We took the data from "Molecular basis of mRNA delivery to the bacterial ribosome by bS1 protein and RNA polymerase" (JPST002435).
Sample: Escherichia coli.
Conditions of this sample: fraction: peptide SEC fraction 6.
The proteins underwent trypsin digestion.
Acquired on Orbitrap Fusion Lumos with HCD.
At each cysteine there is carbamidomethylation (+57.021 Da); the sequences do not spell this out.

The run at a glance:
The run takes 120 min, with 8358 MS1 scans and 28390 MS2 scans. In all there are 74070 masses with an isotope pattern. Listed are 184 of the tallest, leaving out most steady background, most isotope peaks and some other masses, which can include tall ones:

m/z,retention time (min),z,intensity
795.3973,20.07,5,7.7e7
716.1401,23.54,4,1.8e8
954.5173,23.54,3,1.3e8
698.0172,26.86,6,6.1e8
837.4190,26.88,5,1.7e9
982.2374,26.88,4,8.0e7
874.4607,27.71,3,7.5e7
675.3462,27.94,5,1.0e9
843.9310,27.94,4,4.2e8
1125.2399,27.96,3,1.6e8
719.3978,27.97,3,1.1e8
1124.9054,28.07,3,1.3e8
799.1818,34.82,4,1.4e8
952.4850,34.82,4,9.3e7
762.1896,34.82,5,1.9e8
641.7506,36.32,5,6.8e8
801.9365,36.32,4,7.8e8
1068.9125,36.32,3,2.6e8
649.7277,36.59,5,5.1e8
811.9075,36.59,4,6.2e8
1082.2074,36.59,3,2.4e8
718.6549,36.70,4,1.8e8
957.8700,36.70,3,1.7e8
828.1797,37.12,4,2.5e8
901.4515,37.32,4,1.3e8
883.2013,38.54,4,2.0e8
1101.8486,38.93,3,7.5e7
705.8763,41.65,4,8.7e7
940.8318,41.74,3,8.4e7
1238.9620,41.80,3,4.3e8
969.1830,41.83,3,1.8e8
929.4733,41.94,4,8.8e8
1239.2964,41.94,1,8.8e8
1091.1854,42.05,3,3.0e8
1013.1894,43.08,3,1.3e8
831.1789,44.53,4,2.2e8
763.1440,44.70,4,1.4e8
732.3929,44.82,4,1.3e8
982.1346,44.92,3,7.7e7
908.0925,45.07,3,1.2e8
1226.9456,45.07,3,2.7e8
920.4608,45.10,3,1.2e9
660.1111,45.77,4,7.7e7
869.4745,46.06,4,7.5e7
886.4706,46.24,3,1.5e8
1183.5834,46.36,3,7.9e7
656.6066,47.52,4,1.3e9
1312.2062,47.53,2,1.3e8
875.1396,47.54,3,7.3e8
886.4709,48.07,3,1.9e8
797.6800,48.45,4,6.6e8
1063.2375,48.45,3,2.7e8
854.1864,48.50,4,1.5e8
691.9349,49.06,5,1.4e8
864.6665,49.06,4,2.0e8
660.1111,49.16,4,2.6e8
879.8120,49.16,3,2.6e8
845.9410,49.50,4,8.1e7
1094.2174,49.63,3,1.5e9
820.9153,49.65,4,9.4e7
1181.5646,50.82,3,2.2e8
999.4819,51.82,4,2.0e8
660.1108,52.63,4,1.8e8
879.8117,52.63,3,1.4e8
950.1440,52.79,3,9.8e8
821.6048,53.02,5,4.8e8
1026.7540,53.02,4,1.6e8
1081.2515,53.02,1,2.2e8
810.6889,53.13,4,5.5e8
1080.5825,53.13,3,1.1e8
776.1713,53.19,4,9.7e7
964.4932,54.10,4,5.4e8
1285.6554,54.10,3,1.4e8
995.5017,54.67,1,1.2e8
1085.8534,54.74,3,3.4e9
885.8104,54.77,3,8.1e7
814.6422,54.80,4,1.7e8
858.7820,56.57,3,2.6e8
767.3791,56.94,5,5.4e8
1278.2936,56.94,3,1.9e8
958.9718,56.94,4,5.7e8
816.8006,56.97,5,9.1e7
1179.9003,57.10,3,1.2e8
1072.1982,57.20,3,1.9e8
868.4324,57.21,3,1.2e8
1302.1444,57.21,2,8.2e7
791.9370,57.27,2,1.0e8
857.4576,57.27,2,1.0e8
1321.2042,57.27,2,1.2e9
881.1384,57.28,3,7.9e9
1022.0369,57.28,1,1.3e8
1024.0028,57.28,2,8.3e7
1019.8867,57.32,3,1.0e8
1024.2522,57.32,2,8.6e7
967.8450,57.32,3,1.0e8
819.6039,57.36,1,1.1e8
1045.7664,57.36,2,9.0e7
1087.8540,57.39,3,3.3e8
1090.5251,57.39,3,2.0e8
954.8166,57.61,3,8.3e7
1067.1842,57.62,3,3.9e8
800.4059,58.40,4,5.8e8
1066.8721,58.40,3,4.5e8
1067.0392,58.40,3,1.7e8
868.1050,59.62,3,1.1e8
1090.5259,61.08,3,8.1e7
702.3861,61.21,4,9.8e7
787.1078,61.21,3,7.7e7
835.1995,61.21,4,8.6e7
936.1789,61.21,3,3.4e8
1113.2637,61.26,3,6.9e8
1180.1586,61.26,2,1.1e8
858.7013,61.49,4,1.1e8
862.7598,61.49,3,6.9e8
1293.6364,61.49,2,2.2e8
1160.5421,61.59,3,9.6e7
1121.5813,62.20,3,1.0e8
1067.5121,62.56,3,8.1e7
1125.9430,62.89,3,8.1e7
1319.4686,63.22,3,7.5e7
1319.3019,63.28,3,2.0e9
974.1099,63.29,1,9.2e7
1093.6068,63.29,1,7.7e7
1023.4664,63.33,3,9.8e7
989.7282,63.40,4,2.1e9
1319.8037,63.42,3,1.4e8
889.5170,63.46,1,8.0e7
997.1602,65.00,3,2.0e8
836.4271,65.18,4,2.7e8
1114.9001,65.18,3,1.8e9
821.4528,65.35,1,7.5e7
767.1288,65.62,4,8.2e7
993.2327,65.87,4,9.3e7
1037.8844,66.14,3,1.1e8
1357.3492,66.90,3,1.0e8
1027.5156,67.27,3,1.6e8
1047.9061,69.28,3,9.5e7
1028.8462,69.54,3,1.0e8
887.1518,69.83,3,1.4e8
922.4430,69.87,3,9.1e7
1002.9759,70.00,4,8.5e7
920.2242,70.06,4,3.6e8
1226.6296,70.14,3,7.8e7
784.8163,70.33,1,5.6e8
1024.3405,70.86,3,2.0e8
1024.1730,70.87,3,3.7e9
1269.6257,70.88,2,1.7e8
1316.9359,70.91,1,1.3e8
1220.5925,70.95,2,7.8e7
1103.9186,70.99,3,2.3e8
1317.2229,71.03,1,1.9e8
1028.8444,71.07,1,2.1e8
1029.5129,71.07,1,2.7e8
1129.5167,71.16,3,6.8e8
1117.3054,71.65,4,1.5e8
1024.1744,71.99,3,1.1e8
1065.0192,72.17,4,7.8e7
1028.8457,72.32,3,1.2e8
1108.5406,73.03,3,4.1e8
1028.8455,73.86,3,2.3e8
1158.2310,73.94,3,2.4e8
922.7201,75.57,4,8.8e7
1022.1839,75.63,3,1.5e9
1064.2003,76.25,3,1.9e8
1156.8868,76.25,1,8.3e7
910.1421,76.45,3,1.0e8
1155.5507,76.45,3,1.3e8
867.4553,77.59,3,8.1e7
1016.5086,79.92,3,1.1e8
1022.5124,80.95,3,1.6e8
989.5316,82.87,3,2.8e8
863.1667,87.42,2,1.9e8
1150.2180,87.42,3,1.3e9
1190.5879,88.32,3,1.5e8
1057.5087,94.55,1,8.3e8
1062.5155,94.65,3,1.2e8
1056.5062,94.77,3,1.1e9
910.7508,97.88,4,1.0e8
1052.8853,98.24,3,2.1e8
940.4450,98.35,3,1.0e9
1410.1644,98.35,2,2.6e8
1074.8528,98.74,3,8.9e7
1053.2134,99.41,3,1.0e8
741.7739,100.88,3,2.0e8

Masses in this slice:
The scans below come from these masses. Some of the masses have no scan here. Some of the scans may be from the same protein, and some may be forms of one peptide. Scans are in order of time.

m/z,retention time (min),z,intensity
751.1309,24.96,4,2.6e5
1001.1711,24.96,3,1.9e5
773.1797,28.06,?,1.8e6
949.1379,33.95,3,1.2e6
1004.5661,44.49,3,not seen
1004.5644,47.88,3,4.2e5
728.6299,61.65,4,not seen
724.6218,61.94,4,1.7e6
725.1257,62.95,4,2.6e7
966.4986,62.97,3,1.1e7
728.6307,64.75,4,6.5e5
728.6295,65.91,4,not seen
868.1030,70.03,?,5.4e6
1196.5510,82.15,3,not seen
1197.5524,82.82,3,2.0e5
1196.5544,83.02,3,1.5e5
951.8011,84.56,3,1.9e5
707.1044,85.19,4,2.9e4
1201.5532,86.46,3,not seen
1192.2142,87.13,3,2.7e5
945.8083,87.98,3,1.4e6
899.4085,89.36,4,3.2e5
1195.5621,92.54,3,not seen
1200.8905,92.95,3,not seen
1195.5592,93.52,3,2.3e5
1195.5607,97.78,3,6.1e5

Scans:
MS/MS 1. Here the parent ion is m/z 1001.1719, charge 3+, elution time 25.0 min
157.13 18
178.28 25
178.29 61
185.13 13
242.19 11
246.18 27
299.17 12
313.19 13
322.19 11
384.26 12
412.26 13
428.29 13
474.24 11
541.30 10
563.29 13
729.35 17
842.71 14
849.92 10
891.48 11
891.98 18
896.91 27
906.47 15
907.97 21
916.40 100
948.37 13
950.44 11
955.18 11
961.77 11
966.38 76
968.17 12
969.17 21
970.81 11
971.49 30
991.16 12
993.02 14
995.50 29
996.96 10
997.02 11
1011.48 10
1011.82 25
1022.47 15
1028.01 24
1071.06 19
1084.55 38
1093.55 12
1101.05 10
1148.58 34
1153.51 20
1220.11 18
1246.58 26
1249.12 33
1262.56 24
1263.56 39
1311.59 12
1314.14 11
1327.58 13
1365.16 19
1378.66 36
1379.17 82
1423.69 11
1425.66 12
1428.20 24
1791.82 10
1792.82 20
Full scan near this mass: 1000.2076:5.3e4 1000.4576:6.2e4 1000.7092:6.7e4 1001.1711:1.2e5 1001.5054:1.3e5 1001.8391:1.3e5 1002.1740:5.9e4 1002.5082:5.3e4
Call: RAVIESENSAERDQLLENLQE[+14.0157]GMEVK
Probability: 0.40
Other candidates: -
From: Small ribosomal subunit protein bS1 (rpsA, P0AG69), if the peptide is right
Labelled peaks:
ion	m/z
y2	246.18
y8²⁺	474.24
y5	563.29
b13²⁺	729.35
b15²⁺	849.92
b16²⁺	906.47
precursor-NH3³⁺	995.50
b18²⁺	1028.01
b19²⁺	1084.55
b20²⁺	1148.58
b21²⁺	1220.11
b23²⁺	1314.14
b24²⁺	1378.66
y24-NH3²⁺	1379.17
b25²⁺	1428.20

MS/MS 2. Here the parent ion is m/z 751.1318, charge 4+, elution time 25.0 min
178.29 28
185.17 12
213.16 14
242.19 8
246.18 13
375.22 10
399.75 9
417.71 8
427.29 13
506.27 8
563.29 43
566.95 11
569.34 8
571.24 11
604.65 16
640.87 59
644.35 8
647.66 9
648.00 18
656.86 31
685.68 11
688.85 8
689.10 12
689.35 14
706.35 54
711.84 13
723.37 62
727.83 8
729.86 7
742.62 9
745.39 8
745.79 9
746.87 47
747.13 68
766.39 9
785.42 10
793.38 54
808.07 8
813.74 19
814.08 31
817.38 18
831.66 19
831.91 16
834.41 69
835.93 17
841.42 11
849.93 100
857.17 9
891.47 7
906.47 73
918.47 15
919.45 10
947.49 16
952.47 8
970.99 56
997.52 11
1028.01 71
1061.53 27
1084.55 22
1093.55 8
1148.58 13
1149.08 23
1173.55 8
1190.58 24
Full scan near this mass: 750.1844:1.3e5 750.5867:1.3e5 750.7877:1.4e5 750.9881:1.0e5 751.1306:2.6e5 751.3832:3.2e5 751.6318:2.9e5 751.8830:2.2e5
Call: RAVIESENSAERDQLLENLQE[+14.0157]GMEVK
Probability: 0.90
Other candidates: -
From: Small ribosomal subunit protein bS1 (rpsA, P0AG69)
Labelled peaks:
ion	m/z
internal VI-CO	185.17
internal VI	213.16
y2	246.18
y3	375.22
y7²⁺	417.71
y4	506.27
y5	563.29
b15³⁺	566.95
b5	569.34
b16³⁺	604.65
b17³⁺	647.66
b17³⁺ 13C	648.00
b18³⁺	685.68
y6	706.35
b19³⁺	723.37
precursor-NH3⁴⁺	746.87
precursor-NH3⁴⁺ 13C	747.13
b7	785.42
b14²⁺	793.38
b21³⁺	813.74
b21³⁺ 13C	814.08
y7-NH3	817.38
y7	834.41
b15-NH3²⁺	841.42
b15²⁺	849.93
b16²⁺	906.47
b24³⁺	919.45
y8	947.49
b25³⁺	952.47
b17²⁺	970.99
b18²⁺	1028.01
y9	1061.53
b19²⁺	1084.55
b20²⁺	1148.58
b20²⁺ 13C	1149.08
y10	1190.58

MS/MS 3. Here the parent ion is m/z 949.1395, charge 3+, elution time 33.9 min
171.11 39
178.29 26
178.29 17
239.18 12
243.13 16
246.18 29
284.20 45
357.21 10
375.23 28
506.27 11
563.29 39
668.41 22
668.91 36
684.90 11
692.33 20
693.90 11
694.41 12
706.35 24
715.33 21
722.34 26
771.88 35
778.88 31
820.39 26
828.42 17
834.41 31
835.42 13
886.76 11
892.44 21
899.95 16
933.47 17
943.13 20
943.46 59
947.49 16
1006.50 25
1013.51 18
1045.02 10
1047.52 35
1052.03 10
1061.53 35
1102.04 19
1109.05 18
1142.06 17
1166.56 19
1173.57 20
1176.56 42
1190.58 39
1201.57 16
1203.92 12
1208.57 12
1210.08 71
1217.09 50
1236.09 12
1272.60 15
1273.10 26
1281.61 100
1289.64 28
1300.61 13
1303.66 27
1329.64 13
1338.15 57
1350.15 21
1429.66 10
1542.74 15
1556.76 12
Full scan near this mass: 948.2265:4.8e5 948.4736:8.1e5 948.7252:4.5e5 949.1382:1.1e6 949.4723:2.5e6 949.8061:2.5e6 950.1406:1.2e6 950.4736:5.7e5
Relative to scan 2, the neutral mass is about 156.10 Da lighter. Recurring here: that scan's y2, y3, y4, y5 and y10. Moved by the same mass, divided by the ion's charge: scan 2's b14²⁺ to 715.33 (b13²⁺ here), b15²⁺ to 771.88 (b14²⁺ here), b16²⁺ to 828.42 (b15²⁺ here).
Call: AVIESENSAERDQLLE[+14.0157]NLQEGMEVK
Probability: 0.65
Other candidates: AVIESENSAERDQLLENLQE[+14.0157]GMEVK [0.15]
From: Small ribosomal subunit protein bS1 (rpsA, P0AG69), if the peptide is right
Labelled peaks (first sequence):
ion	m/z
b2	171.11
internal IE	243.13
y2	246.18
b3	284.20
y3-H2O	357.21
y3	375.23
y4	506.27
y5	563.29
y6	692.33
b13²⁺	715.33
b14²⁺	771.88
y7	820.39
b15²⁺	828.42
y23³⁺	892.44
b16²⁺	899.95
y8	933.47
precursor-H2O³⁺	943.13
precursor-NH3³⁺	943.46
b18²⁺	1013.51
y9	1047.52
y18²⁺	1052.03
y19²⁺	1109.05
b20²⁺	1142.06
y20²⁺	1173.57
y10	1190.58
y21-NH3²⁺	1208.57
y21²⁺	1217.09
b22²⁺	1236.09
y22-H2O²⁺	1272.60
y22-NH3²⁺	1273.10
y22²⁺	1281.61
b23²⁺	1300.61
y11	1303.66
y23-NH3²⁺	1329.64
y23²⁺	1338.15
b24²⁺	1350.15
b13	1429.66
b14	1542.74

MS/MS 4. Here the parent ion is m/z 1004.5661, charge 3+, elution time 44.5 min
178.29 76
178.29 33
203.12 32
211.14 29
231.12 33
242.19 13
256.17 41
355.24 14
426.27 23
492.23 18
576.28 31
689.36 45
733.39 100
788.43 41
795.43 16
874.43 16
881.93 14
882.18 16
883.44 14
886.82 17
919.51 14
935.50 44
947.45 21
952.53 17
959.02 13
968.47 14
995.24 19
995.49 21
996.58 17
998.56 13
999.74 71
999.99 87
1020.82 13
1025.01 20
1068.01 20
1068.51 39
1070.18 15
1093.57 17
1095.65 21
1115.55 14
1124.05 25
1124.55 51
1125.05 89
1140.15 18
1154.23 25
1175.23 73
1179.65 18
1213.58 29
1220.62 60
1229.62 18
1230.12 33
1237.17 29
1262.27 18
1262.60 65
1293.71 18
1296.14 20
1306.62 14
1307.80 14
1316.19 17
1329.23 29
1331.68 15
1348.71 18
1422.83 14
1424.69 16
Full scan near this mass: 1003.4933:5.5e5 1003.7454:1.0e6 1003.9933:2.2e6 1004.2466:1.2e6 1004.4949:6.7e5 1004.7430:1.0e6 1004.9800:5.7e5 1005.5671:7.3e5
Call: GVVVAIDKDVVLVDAGLKSESAIPAE[+14.0157]QFK
Probability: 0.35
Other candidates: -
From: Small ribosomal subunit protein bS1 (rpsA, P0AG69), if the peptide is right
Labelled peaks:
ion	m/z
b3	256.17
b4	355.24
b5	426.27
y6	733.39
y15²⁺	795.43
y26³⁺	919.51
y27³⁺	952.53
y18²⁺	959.02
b10	996.58
precursor-H2O³⁺	998.56
b11	1095.65
b23²⁺	1140.15
y22²⁺	1179.65
y11	1220.62
y23²⁺	1237.17
y24²⁺	1293.71
b13	1307.80
y25²⁺	1329.23
y12	1348.71
b14	1422.83

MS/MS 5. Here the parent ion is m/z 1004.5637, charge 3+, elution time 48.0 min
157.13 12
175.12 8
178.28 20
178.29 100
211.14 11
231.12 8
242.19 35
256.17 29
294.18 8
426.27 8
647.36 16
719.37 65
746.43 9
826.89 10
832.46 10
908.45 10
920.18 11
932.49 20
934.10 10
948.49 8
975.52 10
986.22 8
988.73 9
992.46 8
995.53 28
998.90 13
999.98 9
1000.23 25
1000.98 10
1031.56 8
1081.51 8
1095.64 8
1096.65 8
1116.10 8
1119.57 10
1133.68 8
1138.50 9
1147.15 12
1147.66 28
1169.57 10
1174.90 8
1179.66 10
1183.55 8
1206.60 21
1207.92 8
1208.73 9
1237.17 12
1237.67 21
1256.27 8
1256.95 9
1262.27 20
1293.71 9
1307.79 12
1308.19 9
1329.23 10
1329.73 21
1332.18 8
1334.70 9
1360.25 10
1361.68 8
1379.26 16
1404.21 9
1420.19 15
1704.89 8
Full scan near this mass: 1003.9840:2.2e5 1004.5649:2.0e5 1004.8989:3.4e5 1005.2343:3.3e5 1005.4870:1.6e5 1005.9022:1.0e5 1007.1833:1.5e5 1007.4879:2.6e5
Call: none found

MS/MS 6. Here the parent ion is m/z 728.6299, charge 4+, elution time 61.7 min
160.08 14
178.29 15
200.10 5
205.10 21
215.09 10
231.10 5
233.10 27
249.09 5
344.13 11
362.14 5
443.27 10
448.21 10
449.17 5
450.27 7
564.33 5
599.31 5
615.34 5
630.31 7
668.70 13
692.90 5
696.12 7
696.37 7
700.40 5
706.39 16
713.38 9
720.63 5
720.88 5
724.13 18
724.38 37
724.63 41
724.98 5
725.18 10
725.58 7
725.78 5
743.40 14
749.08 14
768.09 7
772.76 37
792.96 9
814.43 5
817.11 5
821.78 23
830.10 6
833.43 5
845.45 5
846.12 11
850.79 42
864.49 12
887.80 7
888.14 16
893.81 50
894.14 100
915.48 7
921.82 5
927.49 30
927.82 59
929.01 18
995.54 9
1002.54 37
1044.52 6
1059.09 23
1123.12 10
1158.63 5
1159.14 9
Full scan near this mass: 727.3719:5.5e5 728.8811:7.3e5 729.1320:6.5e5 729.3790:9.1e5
Call: MTESFAQLFEE[+14.0157]SLKEIETRPGSIVR
Probability: 0.80
Other candidates: MTESFAQLFE[+14.0157]ESLKEIETRPGSIVR [0.05]
From: Small ribosomal subunit protein bS1 (rpsA, P0AG69)
Labelled peaks (first sequence):
ion	m/z
internal AQ	200.10
a2	205.10
b2-H2O	215.09
internal TE	231.10
b2	233.10
b3-H2O	344.13
b3	362.14
y8²⁺	443.27
b4	449.17
y10²⁺	564.33
y17³⁺	668.70
y12²⁺	692.90
y18³⁺	706.39
precursor-H2O⁴⁺	724.13
precursor-NH3⁴⁺	724.38
precursor-NH3⁴⁺ 13C	724.63
y19³⁺	749.08
y20³⁺	772.76
y14²⁺	792.96
y21³⁺	821.78
y22³⁺	850.79
y15²⁺	864.49
y23³⁺	893.81
y23³⁺ 13C	894.14
y24³⁺	927.49
y24³⁺ 13C	927.82
y16²⁺	929.01
y17²⁺	1002.54
y18²⁺	1059.09
y19²⁺	1123.12
y20²⁺	1158.63
y20²⁺ 13C	1159.14

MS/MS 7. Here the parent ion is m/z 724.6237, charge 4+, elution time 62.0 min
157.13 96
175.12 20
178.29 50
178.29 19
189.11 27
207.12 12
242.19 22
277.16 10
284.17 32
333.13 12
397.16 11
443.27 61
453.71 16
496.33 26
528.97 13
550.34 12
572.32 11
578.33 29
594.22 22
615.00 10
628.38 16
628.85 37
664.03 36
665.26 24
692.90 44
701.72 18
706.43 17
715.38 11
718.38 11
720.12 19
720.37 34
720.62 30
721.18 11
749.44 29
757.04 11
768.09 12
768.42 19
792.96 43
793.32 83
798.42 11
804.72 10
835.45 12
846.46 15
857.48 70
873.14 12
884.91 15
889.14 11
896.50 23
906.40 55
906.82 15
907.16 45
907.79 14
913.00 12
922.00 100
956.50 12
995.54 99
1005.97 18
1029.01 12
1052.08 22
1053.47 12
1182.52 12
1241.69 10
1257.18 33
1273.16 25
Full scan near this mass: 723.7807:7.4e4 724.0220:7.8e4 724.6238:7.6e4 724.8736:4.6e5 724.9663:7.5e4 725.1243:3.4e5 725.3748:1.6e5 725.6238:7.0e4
Call: M[+15.9949]TES[-18.0106]FAQLFEESLKEIETRPGSIVR
Probability: 0.35
Other candidates: M[+15.9949]T[-18.0106]ESFAQLFEESLKEIETRPGSIVR [0.30]; M[+15.9949]TE[-18.0106]SFAQLFEESLKEIETRPGSIVR [0.25]
From: Small ribosomal subunit protein bS1 (rpsA, P0AG69)
Labelled peaks (first sequence):
ion	m/z
y1	175.12
internal LK	242.19
y8²⁺	443.27
y14³⁺	528.97
b5	594.22
y16³⁺	615.00
y6	628.38
y11²⁺	628.85
y17³⁺	664.03
b6	665.26
y12²⁺	692.90
y18³⁺	701.72
precursor-H2O⁴⁺	720.12
precursor-NH3⁴⁺	720.37
precursor-NH3⁴⁺ 13C	720.62
y13²⁺	749.44
y20³⁺	768.09
y20³⁺ 13C	768.42
y14²⁺	792.96
b7	793.32
y15²⁺	857.48
b15²⁺	884.91
b8	906.40
b24³⁺	907.79
y16-H2O²⁺	913.00
y16²⁺	922.00
y17²⁺	995.54
b17²⁺	1005.97
y18²⁺	1052.08
b9	1053.47
b10	1182.52

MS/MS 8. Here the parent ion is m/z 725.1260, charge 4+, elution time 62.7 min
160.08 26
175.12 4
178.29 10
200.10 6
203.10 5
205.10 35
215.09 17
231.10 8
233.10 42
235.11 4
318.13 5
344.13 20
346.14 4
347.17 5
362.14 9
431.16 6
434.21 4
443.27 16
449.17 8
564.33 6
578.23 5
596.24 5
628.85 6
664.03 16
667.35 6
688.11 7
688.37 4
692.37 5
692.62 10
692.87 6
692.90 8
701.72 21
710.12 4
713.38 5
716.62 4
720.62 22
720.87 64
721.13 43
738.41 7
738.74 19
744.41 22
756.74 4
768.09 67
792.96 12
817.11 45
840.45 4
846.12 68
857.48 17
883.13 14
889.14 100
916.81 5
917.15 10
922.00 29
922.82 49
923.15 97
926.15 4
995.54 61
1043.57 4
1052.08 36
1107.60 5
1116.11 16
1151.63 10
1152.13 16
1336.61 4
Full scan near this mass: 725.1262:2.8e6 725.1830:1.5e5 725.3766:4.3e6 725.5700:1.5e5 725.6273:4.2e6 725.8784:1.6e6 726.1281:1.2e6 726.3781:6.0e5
Call: MTESFAQLFEESLKEIETRPGSIVR
Probability: 0.99
Other candidates: -
From: Small ribosomal subunit protein bS1 (rpsA, P0AG69)
Labelled peaks:
ion	m/z
y1	175.12
internal AQ	200.10
internal TE-CO	203.10
a2	205.10
b2-H2O	215.09
internal TE	231.10
b2	233.10
internal SF	235.11
internal TES	318.13
b3-H2O	344.13
internal FAQ	347.17
b3	362.14
b4-H2O	431.16
internal SFAQ	434.21
y8²⁺	443.27
b4	449.17
y10²⁺	564.33
b5-H2O	578.23
b5	596.24
y11²⁺	628.85
y17³⁺	664.03
y24⁴⁺	692.37
y24⁴⁺ 13C	692.62
y24⁴⁺ 13C2	692.87
y12²⁺	692.90
y18³⁺	701.72
precursor-H2O⁴⁺	720.62
precursor-NH3⁴⁺	720.87
precursor-NH3⁴⁺ 13C	721.13
y19³⁺	744.41
y20³⁺	768.09
y14²⁺	792.96
y21³⁺	817.11
y22³⁺	846.12
y15²⁺	857.48
y23³⁺	889.14
y16²⁺	922.00
y24³⁺	922.82
y24³⁺ 13C	923.15
y17²⁺	995.54
y18-NH3²⁺	1043.57
y18²⁺	1052.08
y19-NH3²⁺	1107.60
y19²⁺	1116.11
y20²⁺	1151.63
y20²⁺ 13C	1152.13

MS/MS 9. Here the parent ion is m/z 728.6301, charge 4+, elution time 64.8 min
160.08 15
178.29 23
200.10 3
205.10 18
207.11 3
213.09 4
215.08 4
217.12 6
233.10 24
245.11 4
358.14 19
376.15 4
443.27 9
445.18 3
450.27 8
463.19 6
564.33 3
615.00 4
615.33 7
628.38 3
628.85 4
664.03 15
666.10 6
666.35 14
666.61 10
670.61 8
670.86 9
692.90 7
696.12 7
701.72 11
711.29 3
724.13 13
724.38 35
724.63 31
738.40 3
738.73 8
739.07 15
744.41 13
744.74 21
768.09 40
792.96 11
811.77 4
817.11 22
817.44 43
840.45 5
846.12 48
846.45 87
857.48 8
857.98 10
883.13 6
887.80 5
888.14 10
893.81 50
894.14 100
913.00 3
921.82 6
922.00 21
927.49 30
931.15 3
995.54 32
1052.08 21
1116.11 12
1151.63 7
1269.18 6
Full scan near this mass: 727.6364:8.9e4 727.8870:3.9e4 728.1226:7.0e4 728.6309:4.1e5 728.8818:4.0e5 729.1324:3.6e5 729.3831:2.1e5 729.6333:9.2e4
Relative to scan 8, the neutral mass is about 14.02 Da heavier. Recurring here: that scan's y18²⁺, y18³⁺, y19²⁺, y19³⁺, y20²⁺, y20³⁺, y21³⁺ and y22³⁺. Moved by the same mass, divided by the ion's charge: that scan's b3 to 376.15, b4 to 463.19, y23³⁺ to 893.81, y24³⁺ to 927.49.
Call: MTE[+14.0157]SFAQLFEESLKEIETRPGSIVR
Probability: 0.90
Other candidates: -
From: Small ribosomal subunit protein bS1 (rpsA, P0AG69)
Labelled peaks:
ion	m/z
internal AQ	200.10
a2	205.10
b2-H2O	215.08
internal TE[+14.0157]-CO	217.12
b2	233.10
internal TE[+14.0157]	245.11
b3-H2O	358.14
b3	376.15
y8²⁺	443.27
b4-H2O	445.18
b4	463.19
y10²⁺	564.33
y16³⁺	615.00
y16³⁺ 13C	615.33
y6	628.38
y11²⁺	628.85
y17³⁺	664.03
y23⁴⁺	670.61
y23⁴⁺ 13C	670.86
y12²⁺	692.90
y18³⁺	701.72
precursor-H2O⁴⁺	724.13
precursor-NH3⁴⁺	724.38
precursor-NH3⁴⁺ 13C	724.63
y19³⁺	744.41
y19³⁺ 13C	744.74
y20³⁺	768.09
y14²⁺	792.96
y21³⁺	817.11
y21³⁺ 13C	817.44
y22³⁺	846.12
y22³⁺ 13C	846.45
y15²⁺	857.48
y15²⁺ 13C	857.98
y23³⁺	893.81
y23³⁺ 13C	894.14
y16-H2O²⁺	913.00
y16²⁺	922.00
y24³⁺	927.49
y17²⁺	995.54
y18²⁺	1052.08
y19²⁺	1116.11
y20²⁺	1151.63

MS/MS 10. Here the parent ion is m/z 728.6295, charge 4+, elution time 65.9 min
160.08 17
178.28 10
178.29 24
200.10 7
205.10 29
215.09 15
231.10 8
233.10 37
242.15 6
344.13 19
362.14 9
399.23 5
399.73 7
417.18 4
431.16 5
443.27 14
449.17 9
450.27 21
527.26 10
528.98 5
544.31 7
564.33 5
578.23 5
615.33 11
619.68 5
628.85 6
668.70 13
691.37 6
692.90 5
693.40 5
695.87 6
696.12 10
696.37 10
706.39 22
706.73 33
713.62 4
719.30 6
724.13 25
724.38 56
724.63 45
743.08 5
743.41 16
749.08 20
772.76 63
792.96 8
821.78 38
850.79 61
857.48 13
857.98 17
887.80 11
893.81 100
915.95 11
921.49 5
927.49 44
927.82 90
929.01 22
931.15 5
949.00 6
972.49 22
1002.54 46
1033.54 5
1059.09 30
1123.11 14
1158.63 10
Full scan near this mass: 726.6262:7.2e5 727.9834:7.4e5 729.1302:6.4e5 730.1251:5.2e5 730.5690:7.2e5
The same precursor as scan 9. A modification may sit on another residue here, which would move the fragments between the two sites. Shared peaks include scan 9's y8²⁺, y10²⁺, y11²⁺, y12²⁺, y14²⁺, y15²⁺, y23³⁺ and y24³⁺.
Call: MTESFAQLFE[+14.0157]ESLKEIETRPGSIVR
Probability: 0.85
Other candidates: -
From: Small ribosomal subunit protein bS1 (rpsA, P0AG69)
Labelled peaks:
ion	m/z
internal AQ	200.10
a2	205.10
b2-H2O	215.09
internal TE	231.10
b2	233.10
internal QL	242.15
b3-H2O	344.13
b3	362.14
b4-H2O	431.16
y8²⁺	443.27
b4	449.17
y14³⁺	528.98
y10²⁺	564.33
b5-H2O	578.23
y16³⁺	619.68
y11²⁺	628.85
y17³⁺	668.70
y12²⁺	692.90
y12²⁺ 13C	693.40
y24⁴⁺	695.87
y24⁴⁺ 13C	696.12
y24⁴⁺ 13C2	696.37
y18³⁺	706.39
y18³⁺ 13C	706.73
precursor-H2O⁴⁺	724.13
precursor-NH3⁴⁺	724.38
precursor-NH3⁴⁺ 13C	724.63
y19³⁺	749.08
y20³⁺	772.76
y14²⁺	792.96
y21³⁺	821.78
y22³⁺	850.79
y15²⁺	857.48
y15²⁺ 13C	857.98
y23³⁺	893.81
y24³⁺	927.49
y24³⁺ 13C	927.82
y16²⁺	929.01
y17²⁺	1002.54
y18²⁺	1059.09
y19²⁺	1123.11
y20²⁺	1158.63

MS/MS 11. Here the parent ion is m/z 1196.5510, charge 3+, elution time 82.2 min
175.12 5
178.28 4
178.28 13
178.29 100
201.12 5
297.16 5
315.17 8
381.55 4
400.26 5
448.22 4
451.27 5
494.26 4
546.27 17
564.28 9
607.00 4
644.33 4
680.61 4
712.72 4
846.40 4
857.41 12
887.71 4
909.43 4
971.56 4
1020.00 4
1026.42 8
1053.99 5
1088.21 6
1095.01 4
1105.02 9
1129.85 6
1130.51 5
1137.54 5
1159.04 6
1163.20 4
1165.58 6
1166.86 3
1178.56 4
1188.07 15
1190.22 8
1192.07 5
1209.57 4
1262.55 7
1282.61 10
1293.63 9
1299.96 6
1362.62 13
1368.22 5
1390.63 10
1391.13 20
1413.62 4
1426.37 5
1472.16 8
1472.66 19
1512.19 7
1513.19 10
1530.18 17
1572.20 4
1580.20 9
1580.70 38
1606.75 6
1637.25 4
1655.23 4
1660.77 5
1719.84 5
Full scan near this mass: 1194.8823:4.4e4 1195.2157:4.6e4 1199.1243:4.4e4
Call: not identified

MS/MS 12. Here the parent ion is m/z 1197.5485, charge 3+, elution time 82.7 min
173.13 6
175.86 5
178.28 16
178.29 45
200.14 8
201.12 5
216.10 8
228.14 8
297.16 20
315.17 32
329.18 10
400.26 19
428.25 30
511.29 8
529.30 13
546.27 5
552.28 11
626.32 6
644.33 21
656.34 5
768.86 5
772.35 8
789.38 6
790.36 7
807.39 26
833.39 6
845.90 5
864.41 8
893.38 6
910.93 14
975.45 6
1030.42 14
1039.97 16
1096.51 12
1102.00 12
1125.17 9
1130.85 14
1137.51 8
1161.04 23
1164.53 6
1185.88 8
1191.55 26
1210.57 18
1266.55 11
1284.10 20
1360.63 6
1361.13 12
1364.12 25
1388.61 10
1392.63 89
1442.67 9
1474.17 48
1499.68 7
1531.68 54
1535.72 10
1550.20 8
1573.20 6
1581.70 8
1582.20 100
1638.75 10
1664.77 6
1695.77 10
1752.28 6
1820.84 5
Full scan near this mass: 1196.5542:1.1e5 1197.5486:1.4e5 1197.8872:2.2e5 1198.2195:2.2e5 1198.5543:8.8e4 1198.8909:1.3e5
Call: VTNLTDYGCFVEIEEGVEGLVHVSEM[+15.9949]DW[+3.9949]TNK
Probability: 0.85
Other candidates: -
From: Small ribosomal subunit protein bS1 (rpsA, P0AG69)
Labelled peaks:
ion	m/z
a2	173.13
internal NL-CO	200.14
b2	201.12
internal TN	216.10
internal NL	228.14
b3-H2O	297.16
b3	315.17
internal TNL	329.18
a4	400.26
b4	428.25
b5-H2O	511.29
b5	529.30
y4	552.28
b6-H2O	626.32
b6	644.33
b7-H2O	789.38
b7-NH3	790.36
b7	807.39
b8	864.41
y16²⁺	910.93
y17²⁺	975.45
y8	1030.42
y18²⁺	1039.97
y19²⁺	1096.51
y29³⁺	1130.85
y20²⁺	1161.04
y30³⁺	1164.53
precursor-H2O³⁺	1191.55
y21²⁺	1210.57
y10	1266.55
y22²⁺	1284.10
y24-CH4SO²⁺	1360.63
y24-CH4SO²⁺ 13C	1361.13
y23²⁺	1364.12
y24²⁺	1392.63
y25²⁺	1474.17
y26-CH4SO²⁺	1499.68
y26²⁺	1531.68
y13	1535.72
y27-CH4SO²⁺	1550.20
y27-H2O²⁺	1573.20
y27²⁺	1582.20
y28²⁺	1638.75
y14	1664.77
y29²⁺	1695.77
y16	1820.84

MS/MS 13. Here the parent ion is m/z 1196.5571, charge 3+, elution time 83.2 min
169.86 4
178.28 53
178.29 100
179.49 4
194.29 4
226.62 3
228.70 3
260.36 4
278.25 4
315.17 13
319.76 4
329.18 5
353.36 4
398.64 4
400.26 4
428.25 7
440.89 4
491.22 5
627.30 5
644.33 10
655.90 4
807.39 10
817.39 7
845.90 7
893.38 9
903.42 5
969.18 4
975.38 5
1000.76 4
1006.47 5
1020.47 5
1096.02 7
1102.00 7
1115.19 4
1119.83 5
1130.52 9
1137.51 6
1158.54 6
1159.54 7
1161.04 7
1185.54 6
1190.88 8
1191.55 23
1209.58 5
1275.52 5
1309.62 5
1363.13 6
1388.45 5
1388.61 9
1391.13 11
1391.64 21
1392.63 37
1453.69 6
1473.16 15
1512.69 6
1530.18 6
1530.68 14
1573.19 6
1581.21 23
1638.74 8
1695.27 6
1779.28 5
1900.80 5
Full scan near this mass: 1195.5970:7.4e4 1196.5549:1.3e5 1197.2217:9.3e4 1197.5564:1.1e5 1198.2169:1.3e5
Call: VTNLTDYGCFVEIEEGVEGLVHVSEM[+15.9949]DWTN[+0.9840]K
Probability: 0.20
Other candidates: VTNLTDYGCFVEIEEGVEGLVHVSEM[+15.9949]DWTNK as its M+1 isotope [0.10]
From: Small ribosomal subunit protein bS1 (rpsA, P0AG69), if the peptide is right
Labelled peaks (first sequence):
ion	m/z
b3	315.17
a4	400.26
b4	428.25
b6-NH3	627.30
b6	644.33
b7	807.39
y20²⁺	1159.54
precursor-NH3³⁺	1190.88
y24²⁺	1391.13
y24²⁺ 13C	1391.64
b26-H2O²⁺	1453.69
b13	1512.69
y26²⁺	1530.18
y26²⁺ 13C	1530.68

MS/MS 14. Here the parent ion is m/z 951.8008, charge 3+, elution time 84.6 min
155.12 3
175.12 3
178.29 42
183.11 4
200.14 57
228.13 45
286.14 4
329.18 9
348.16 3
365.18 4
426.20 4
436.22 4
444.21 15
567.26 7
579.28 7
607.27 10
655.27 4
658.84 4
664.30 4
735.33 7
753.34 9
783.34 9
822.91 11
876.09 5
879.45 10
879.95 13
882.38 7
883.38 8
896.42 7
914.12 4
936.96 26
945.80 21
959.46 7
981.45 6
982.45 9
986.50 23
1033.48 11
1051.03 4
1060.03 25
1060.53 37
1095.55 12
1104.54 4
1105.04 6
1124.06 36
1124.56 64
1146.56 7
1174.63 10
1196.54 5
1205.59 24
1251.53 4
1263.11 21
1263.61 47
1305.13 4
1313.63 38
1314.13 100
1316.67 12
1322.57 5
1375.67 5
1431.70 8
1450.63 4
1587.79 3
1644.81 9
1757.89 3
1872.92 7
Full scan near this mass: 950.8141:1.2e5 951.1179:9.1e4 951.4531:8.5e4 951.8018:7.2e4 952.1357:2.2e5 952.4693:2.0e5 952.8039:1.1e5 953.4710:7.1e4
Call: NLTDYGAFVDLGGVDGLLHITDMAW[+31.9898]K
Probability: 0.90
Other candidates: -
From: Small ribosomal subunit protein bS1 (rpsA, P0AG69)
Labelled peaks:
ion	m/z
a2	200.14
b2	228.13
internal DLG	286.14
b3	329.18
y2-NH3	348.16
y2	365.18
b4-H2O	426.20
y3	436.22
b4	444.21
y4	567.26
a5	579.28
b5	607.27
y11²⁺	658.84
b6	664.30
b7	735.33
y6	783.34
y15²⁺	822.91
y24³⁺	876.09
y16²⁺	879.45
y16²⁺ 13C	879.95
y7	896.42
y17²⁺	936.96
precursor-H2O³⁺	945.80
y18²⁺	986.50
y8	1033.48
y19-H2O²⁺	1051.03
y19²⁺	1060.03
y19²⁺ 13C	1060.53
y20²⁺	1095.55
y21²⁺	1124.06
y21²⁺ 13C	1124.56
y9	1146.56
y22²⁺	1205.59
y23²⁺	1263.11
y23²⁺ 13C	1263.61
y24-NH3²⁺	1305.13
y24²⁺	1313.63
y24²⁺ 13C	1314.13
y11	1316.67
y12	1431.70
y14	1587.79
y15	1644.81
y16	1757.89
y17	1872.92

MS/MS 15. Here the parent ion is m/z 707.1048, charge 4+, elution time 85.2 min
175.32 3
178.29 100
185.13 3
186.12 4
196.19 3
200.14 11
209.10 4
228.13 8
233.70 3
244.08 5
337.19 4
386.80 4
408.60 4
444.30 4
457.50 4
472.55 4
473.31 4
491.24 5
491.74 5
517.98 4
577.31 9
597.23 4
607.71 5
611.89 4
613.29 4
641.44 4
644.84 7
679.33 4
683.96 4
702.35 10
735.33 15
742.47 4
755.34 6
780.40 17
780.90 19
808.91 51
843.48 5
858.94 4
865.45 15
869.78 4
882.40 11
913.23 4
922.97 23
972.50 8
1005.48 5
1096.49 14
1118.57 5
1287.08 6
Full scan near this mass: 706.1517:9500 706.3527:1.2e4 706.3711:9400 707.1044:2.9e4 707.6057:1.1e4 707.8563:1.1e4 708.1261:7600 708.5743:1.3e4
Compared with scan 14, the neutral mass is about 27.99 Da lighter. Shared peaks include that scan's b2 and b7. Shifted by that mass, divided by the ion's charge: that scan's y2 to 337.19, y6 to 755.34, y8 to 1005.48, y9 to 1118.57, y11²⁺ to 644.84.
Call: NLTDYGAFVDLGGVDGLLHITDMAW[+3.9949]K
Probability: 0.90
Other candidates: -
From: Small ribosomal subunit protein bS1 (rpsA, P0AG69)
Labelled peaks:
ion	m/z
a2	200.14
b2	228.13
y2	337.19
y16³⁺	577.31
y11²⁺	644.84
y12²⁺	702.35
b7	735.33
y6	755.34
y14²⁺	780.40
y14²⁺ 13C	780.90
y15²⁺	808.91
y16²⁺	865.45
b8	882.40
y17²⁺	922.97
y18²⁺	972.50
y8	1005.48
b10	1096.49
y9	1118.57

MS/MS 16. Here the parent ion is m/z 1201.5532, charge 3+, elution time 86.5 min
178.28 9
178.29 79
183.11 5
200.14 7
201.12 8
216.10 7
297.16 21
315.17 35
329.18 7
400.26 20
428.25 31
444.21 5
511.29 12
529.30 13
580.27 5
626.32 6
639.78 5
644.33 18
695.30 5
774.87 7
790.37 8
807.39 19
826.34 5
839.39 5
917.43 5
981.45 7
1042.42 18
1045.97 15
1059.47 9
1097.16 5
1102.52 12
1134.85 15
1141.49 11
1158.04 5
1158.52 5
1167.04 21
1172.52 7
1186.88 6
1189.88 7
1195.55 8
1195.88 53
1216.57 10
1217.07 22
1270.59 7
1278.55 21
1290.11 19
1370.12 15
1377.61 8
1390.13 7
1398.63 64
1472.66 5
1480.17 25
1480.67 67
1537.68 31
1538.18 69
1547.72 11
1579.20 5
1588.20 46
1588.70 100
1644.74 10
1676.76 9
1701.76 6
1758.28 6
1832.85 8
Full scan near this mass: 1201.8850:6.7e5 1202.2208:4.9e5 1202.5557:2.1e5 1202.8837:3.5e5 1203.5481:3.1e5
Against scan 12, this peptide measures about 12.01 Da heavier. Shared peaks include scan 12's b2, b3, b4, b5, b6 and b7. Moved by the same mass: that scan's y8 to 1042.42, y10 to 1278.55, y13 to 1547.72, y14 to 1676.76, y16 to 1832.85.
Call: VTNLTDYGCFVEIEEGVEGLVHVSEMDW[+31.9898]TNK
Probability: 0.85
Other candidates: -
From: Small ribosomal subunit protein bS1 (rpsA, P0AG69)
Labelled peaks:
ion	m/z
b2-H2O	183.11
b2	201.12
internal TN	216.10
b3-H2O	297.16
b3	315.17
internal TNL	329.18
a4	400.26
b4	428.25
internal NLTD	444.21
b5-H2O	511.29
b5	529.30
y4	580.27
b6-H2O	626.32
y10²⁺	639.78
b6	644.33
y5	695.30
b7-NH3	790.37
b7	807.39
y6	826.34
y17²⁺	981.45
y8	1042.42
y18²⁺	1045.97
y19²⁺	1102.52
y29³⁺	1134.85
y9	1141.49
y20-H2O²⁺	1158.04
y20-NH3²⁺	1158.52
y20²⁺	1167.04
precursor-H2O³⁺	1195.55
precursor-NH3³⁺	1195.88
y21²⁺	1216.57
y21²⁺ 13C	1217.07
b11	1270.59
y10	1278.55
y22²⁺	1290.11
y23²⁺	1370.12
y11	1377.61
y24-NH3²⁺	1390.13
y24²⁺	1398.63
y25²⁺	1480.17
y25²⁺ 13C	1480.67
y26²⁺	1537.68
y26²⁺ 13C	1538.18
y13	1547.72
y27-H2O²⁺	1579.20
y27²⁺	1588.20
y27²⁺ 13C	1588.70
y28²⁺	1644.74
y14	1676.76
y29²⁺	1701.76
y16	1832.85

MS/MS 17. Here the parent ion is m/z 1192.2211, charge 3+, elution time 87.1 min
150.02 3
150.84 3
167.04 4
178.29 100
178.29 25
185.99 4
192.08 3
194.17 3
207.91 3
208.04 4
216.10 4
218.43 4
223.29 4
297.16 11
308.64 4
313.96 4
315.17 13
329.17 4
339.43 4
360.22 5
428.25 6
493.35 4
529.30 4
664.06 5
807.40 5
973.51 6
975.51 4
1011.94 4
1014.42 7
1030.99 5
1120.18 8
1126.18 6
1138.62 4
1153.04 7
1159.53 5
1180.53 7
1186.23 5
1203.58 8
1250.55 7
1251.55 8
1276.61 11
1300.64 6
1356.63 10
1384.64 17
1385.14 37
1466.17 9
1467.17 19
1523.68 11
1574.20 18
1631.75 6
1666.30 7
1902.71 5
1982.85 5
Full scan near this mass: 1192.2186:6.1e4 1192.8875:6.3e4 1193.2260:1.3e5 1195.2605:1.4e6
Call: VTNLTDYGCFVEIEEGVEGLVHVSEMDW[+3.9949]TNK
Probability: 0.35
Other candidates: -
From: Small ribosomal subunit protein bS1 (rpsA, P0AG69), if the peptide is right
Labelled peaks:
ion	m/z
b3-H2O	297.16
b3	315.17
b4	428.25
b5	529.30
b7	807.40
y8	1014.42
y20²⁺	1153.04
y10	1250.55
y10 13C	1251.55
y24²⁺	1384.64
y24²⁺ 13C	1385.14
y25²⁺	1466.17
y26²⁺	1523.68
y27²⁺	1574.20
y14-NH3	1631.75

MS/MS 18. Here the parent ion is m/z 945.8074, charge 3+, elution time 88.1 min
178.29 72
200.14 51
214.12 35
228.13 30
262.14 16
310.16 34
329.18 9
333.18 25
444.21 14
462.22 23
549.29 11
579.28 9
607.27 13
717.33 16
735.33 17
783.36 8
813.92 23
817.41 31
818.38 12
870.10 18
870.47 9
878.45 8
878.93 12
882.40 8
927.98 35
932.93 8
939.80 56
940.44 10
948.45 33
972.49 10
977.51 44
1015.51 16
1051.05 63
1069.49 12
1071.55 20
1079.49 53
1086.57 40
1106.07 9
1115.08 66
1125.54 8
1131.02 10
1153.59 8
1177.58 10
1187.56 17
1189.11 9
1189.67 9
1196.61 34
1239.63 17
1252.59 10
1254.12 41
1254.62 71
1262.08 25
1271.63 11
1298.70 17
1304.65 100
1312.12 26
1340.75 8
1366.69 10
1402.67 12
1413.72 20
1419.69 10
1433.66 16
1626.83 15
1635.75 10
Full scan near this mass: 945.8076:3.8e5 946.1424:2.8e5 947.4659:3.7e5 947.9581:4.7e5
Call: no confident match

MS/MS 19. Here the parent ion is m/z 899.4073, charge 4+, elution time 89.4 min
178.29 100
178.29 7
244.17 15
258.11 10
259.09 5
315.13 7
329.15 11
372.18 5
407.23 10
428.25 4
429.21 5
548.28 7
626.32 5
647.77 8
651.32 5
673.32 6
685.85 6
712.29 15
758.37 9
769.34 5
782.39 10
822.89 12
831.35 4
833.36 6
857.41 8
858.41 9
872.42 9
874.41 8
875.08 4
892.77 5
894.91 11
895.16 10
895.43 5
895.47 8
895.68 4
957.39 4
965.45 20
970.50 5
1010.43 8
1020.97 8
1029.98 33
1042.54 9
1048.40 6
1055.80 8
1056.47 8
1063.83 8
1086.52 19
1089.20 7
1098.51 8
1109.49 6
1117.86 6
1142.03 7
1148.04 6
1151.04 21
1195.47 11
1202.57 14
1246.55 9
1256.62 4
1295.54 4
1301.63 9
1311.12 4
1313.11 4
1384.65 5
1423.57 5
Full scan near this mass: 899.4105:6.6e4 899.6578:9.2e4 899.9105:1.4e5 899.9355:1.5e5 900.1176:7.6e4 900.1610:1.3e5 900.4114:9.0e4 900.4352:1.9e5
Call: VTNLTDYGCFVEIEEGVEGLVHVSEMDWTNK with an aluminium ion in place of three protons (+23.958 Da); the site is not settled
Probability: 0.90
Other candidates: -
From: Small ribosomal subunit protein bS1 (rpsA, P0AG69)
Labelled peaks:
ion	m/z
internal EIE	372.18
b4	428.25
y4	548.28
y11²⁺	673.32
y13²⁺	758.37
y14²⁺	822.89
b7	831.35
y15²⁺	872.42
precursor-H2O⁴⁺	894.91
precursor-H2O⁴⁺ 13C	895.16
y17²⁺	965.45
y8	1010.43
y18-H2O²⁺	1020.97
y18²⁺	1029.98
b9	1048.40
y19²⁺	1086.52
y9	1109.49
y20-H2O²⁺	1142.03
y20²⁺	1151.04
b10	1195.47
y10	1246.55
b12	1423.57

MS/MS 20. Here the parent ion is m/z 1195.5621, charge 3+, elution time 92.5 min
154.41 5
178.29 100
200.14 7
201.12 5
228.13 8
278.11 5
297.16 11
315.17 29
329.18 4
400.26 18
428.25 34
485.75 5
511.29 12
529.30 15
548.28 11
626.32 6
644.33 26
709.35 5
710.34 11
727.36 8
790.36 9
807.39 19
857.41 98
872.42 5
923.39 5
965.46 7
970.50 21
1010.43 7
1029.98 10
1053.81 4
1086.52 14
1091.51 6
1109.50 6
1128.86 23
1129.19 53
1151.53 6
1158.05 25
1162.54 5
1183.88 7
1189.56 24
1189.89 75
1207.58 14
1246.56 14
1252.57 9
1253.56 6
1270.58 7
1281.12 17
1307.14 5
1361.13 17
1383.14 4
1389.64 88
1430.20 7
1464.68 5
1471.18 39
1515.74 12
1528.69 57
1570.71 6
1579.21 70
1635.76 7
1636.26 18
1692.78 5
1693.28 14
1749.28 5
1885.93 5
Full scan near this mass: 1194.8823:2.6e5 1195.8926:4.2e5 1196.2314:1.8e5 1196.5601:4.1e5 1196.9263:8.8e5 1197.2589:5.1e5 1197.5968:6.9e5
Compared with scan 19, the neutral mass is about 9.94 Da lighter. Recurring here: that scan's y4, y8, y9, y10, y15²⁺, y17²⁺, y18²⁺ and y19²⁺.
Call: VTNLTDYGCFVE[+14.0157]IEEGVEGLVHVSEMDWTNK
Probability: 0.90
Other candidates: -
From: Small ribosomal subunit protein bS1 (rpsA, P0AG69)
Labelled peaks:
ion	m/z
internal NL-CO	200.14
b2	201.12
internal NL	228.13
b3-H2O	297.16
b3	315.17
internal TNL	329.18
a4	400.26
b4	428.25
b5-H2O	511.29
b5	529.30
y4	548.28
b6-H2O	626.32
b6	644.33
b7-NH3	790.36
b7	807.39
y15²⁺	872.42
y7	923.39
y17²⁺	965.46
y8	1010.43
y18²⁺	1029.98
y19²⁺	1086.52
y9	1109.50
y29³⁺	1128.86
y29³⁺ 13C	1129.19
y20²⁺	1158.05
y30³⁺	1162.54
precursor-H2O³⁺	1189.56
precursor-NH3³⁺	1189.89
y21²⁺	1207.58
y10	1246.56
b11-H2O	1252.57
b11-NH3	1253.56
b11	1270.58
y22²⁺	1281.12
y23²⁺	1361.13
y24²⁺	1389.64
y25²⁺	1471.18
y13	1515.74
y26²⁺	1528.69
y27-NH3²⁺	1570.71
y27²⁺	1579.21
y28²⁺	1635.76
y28²⁺ 13C	1636.26
y29²⁺	1692.78
y29²⁺ 13C	1693.28

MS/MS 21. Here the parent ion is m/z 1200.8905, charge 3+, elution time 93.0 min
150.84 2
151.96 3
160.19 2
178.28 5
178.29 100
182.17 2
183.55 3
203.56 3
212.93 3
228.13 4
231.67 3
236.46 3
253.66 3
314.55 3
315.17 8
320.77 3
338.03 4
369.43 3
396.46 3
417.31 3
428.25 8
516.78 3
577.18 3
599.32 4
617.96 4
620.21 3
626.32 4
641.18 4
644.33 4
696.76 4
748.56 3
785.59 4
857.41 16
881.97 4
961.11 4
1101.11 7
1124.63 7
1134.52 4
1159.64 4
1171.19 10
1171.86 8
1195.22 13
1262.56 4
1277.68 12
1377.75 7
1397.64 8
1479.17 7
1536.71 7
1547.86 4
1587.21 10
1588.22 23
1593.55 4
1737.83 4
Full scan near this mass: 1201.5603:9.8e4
Call: VTNLTDYGCFVEIEEGVE[+14.0157]GLVHVSEM[+15.9949]DWTNK
Probability: 0.10
Other candidates: VTNLTDYGCFVEIEE[+14.0157]GVEGLVHVSEM[+15.9949]DWTNK [0.10]; VTNLTDYGCFVE[+14.0157]IEEGVEGLVHVSEM[+15.9949]DWTNK [0.10]; VTNLTDYGCFVEIE[+14.0157]EGVEGLVHVSEM[+15.9949]DWTNK [0.10]
From: Small ribosomal subunit protein bS1 (rpsA, P0AG69), if the peptide is right
Labelled peaks (first sequence):
ion	m/z
b3	315.17
b4	428.25
b6-H2O	626.32
b6	644.33
precursor-NH3³⁺	1195.22
y10	1262.56
y24²⁺	1397.64
y25²⁺	1479.17
y27²⁺	1587.21

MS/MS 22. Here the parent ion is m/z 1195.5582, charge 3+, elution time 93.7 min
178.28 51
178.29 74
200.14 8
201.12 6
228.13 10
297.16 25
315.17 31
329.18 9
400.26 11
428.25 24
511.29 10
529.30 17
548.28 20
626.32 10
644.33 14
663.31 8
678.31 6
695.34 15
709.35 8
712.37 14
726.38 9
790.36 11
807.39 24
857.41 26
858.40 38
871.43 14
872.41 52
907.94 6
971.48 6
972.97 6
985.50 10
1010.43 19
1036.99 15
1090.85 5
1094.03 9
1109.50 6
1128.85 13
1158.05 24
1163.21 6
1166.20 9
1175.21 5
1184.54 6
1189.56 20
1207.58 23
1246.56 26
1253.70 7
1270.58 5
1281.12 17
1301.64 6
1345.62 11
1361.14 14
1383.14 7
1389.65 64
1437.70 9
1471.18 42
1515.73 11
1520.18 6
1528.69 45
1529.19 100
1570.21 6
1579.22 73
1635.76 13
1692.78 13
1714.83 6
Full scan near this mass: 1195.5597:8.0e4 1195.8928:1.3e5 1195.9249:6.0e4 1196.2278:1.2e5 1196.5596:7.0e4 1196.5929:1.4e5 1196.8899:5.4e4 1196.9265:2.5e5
The same precursor as scan 20. A modification may sit on another residue here, which would move the fragments between the two sites. Recurring here: that scan's y23²⁺, y24²⁺, y25²⁺, y26²⁺, y27²⁺, y28²⁺, y29²⁺ and y29³⁺.
Call: VTNLTDYGCFVEIEEGVE[+14.0157]GLVHVSEMDWTNK
Probability: 0.60
Other candidates: VTNLTDYGCFVEIEE[+14.0157]GVEGLVHVSEMDWTNK [0.10]; VTNLTDYGCFVEIE[+14.0157]EGVEGLVHVSEMDWTNK [0.10]
From: Small ribosomal subunit protein bS1 (rpsA, P0AG69)
Labelled peaks (first sequence):
ion	m/z
internal NL-CO	200.14
b2	201.12
internal NL	228.13
b3-H2O	297.16
b3	315.17
internal TNL	329.18
a4	400.26
b4	428.25
b5-H2O	511.29
b5	529.30
y4	548.28
b6-H2O	626.32
b6	644.33
y5	663.31
b7-NH3	790.36
b7	807.39
y16²⁺	907.94
y8	1010.43
y18²⁺	1036.99
y28³⁺	1090.85
y9	1109.50
y29³⁺	1128.85
y20²⁺	1158.05
precursor-H2O³⁺	1189.56
y21²⁺	1207.58
y10	1246.56
b11	1270.58
y22²⁺	1281.12
y11	1345.62
y23²⁺	1361.14
y24²⁺	1389.65
y25²⁺	1471.18
y13	1515.73
y26-NH3²⁺	1520.18
y26²⁺	1528.69
y26²⁺ 13C	1529.19
y27-H2O²⁺	1570.21
y27²⁺	1579.22
y28²⁺	1635.76
y29²⁺	1692.78

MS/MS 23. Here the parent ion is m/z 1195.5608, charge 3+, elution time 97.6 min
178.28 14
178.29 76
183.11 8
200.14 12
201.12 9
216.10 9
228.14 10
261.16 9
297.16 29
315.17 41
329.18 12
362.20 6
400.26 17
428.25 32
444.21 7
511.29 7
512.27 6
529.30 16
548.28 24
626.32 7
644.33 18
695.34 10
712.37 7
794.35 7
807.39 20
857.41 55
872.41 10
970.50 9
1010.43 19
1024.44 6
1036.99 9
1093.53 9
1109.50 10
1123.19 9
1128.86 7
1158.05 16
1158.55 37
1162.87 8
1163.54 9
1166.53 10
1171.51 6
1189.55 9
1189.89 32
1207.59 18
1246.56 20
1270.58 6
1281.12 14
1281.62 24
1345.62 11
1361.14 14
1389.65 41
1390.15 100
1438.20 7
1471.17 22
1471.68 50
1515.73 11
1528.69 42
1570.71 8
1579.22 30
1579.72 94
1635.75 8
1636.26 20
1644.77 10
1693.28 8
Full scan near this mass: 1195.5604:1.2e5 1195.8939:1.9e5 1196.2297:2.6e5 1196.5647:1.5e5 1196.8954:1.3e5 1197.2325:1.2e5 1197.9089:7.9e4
Call: VTNLTDYGCFVEIEE[+14.0157]GVEGLVHVSEMDWTNK
Probability: 0.40
Other candidates: VTNLTDYGCFVEIE[+14.0157]EGVEGLVHVSEMDWTNK [0.40]
From: Small ribosomal subunit protein bS1 (rpsA, P0AG69)
Labelled peaks (first sequence):
ion	m/z
b2-H2O	183.11
internal NL-CO	200.14
b2	201.12
internal TN	216.10
internal NL	228.14
y2	261.16
b3-H2O	297.16
b3	315.17
internal TNL	329.18
y3	362.20
a4	400.26
b4	428.25
internal NLTD	444.21
b5-H2O	511.29
b5-NH3	512.27
b5	529.30
y4	548.28
b6-H2O	626.32
b6	644.33
y6	794.35
b7	807.39
y8	1010.43
b9	1024.44
y18²⁺	1036.99
y19²⁺	1093.53
y9	1109.50
y29³⁺	1128.86
y20²⁺	1158.05
y20²⁺ 13C	1158.55
b10	1171.51
precursor-H2O³⁺	1189.55
precursor-NH3³⁺	1189.89
y21²⁺	1207.59
y10	1246.56
b11	1270.58
y22²⁺	1281.12
y22²⁺ 13C	1281.62
y11	1345.62
y23²⁺	1361.14
y24²⁺	1389.65
y24²⁺ 13C	1390.15
y25²⁺	1471.17
y25²⁺ 13C	1471.68
y13	1515.73
y26²⁺	1528.69
y27-NH3²⁺	1570.71
y27²⁺	1579.22
y27²⁺ 13C	1579.72
y28²⁺	1635.75
y28²⁺ 13C	1636.26
y14	1644.77

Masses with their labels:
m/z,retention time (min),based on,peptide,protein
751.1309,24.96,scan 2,RAVIESENSAERDQLLENLQE[+14.0157]GMEVK,rpsA
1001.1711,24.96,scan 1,RAVIESENSAERDQLLENLQE[+14.0157]GMEVK (only a guess),"rpsA, if the peptide is right"
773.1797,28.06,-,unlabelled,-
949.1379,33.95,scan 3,AVIESENSAERDQLLE[+14.0157]NLQEGMEVK (uncertain),"rpsA, if the peptide is right"
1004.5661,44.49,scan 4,GVVVAIDKDVVLVDAGLKSESAIPAE[+14.0157]QFK (only a guess),"rpsA, if the peptide is right"
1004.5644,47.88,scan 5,unlabelled,-
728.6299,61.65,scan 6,MTESFAQLFEE[+14.0157]SLKEIETRPGSIVR (site uncertain),rpsA
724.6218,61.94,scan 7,M[+15.9949]TES[-18.0106]FAQLFEESLKEIETRPGSIVR (site uncertain),rpsA
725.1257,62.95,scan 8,MTESFAQLFEESLKEIETRPGSIVR,rpsA
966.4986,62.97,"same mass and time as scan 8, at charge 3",MTESFAQLFEESLKEIETRPGSIVR,rpsA
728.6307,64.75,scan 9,MTE[+14.0157]SFAQLFEESLKEIETRPGSIVR,rpsA
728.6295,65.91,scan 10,MTESFAQLFE[+14.0157]ESLKEIETRPGSIVR,rpsA
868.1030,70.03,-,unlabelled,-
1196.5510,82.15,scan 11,unlabelled,-
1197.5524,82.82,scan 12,VTNLTDYGCFVEIEEGVEGLVHVSEM[+15.9949]DW[+3.9949]TNK,rpsA
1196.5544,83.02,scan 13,VTNLTDYGCFVEIEEGVEGLVHVSEM[+15.9949]DWTN[+0.9840]K (only a guess),"rpsA, if the peptide is right"
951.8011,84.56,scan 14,NLTDYGAFVDLGGVDGLLHITDMAW[+31.9898]K,rpsA
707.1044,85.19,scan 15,NLTDYGAFVDLGGVDGLLHITDMAW[+3.9949]K,rpsA
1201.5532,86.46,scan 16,VTNLTDYGCFVEIEEGVEGLVHVSEMDW[+31.9898]TNK,rpsA
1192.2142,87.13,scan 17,VTNLTDYGCFVEIEEGVEGLVHVSEMDW[+3.9949]TNK (only a guess),"rpsA, if the peptide is right"
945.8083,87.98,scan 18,unlabelled,-
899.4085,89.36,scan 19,VTNLTDYGCFVEIEEGVEGLVHVSEMDWTNK with an aluminium ion in place of three protons (+23.958 Da) (unlocalised),rpsA
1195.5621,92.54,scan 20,VTNLTDYGCFVE[+14.0157]IEEGVEGLVHVSEMDWTNK,rpsA
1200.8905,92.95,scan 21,VTNLTDYGCFVEIEEGVE[+14.0157]GLVHVSEM[+15.9949]DWTNK (only a guess),"rpsA, if the peptide is right"
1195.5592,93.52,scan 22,VTNLTDYGCFVEIEEGVE[+14.0157]GLVHVSEMDWTNK (site uncertain),rpsA
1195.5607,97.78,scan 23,VTNLTDYGCFVEIEE[+14.0157]GVEGLVHVSEMDWTNK (site uncertain),rpsA

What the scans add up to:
- Scans 2, 6, 7, 8, 9, 10, 12, 14, 15, 16, 19, 20, 22 and 23: 4 peptides of Small ribosomal subunit protein bS1 (rpsA, P0AG69). These scans cover residues 1-25, 171-196, 201-226 and 284-314 of its 557 residues. Scans 1, 3, 4, 13, 17 and 21 may belong here too.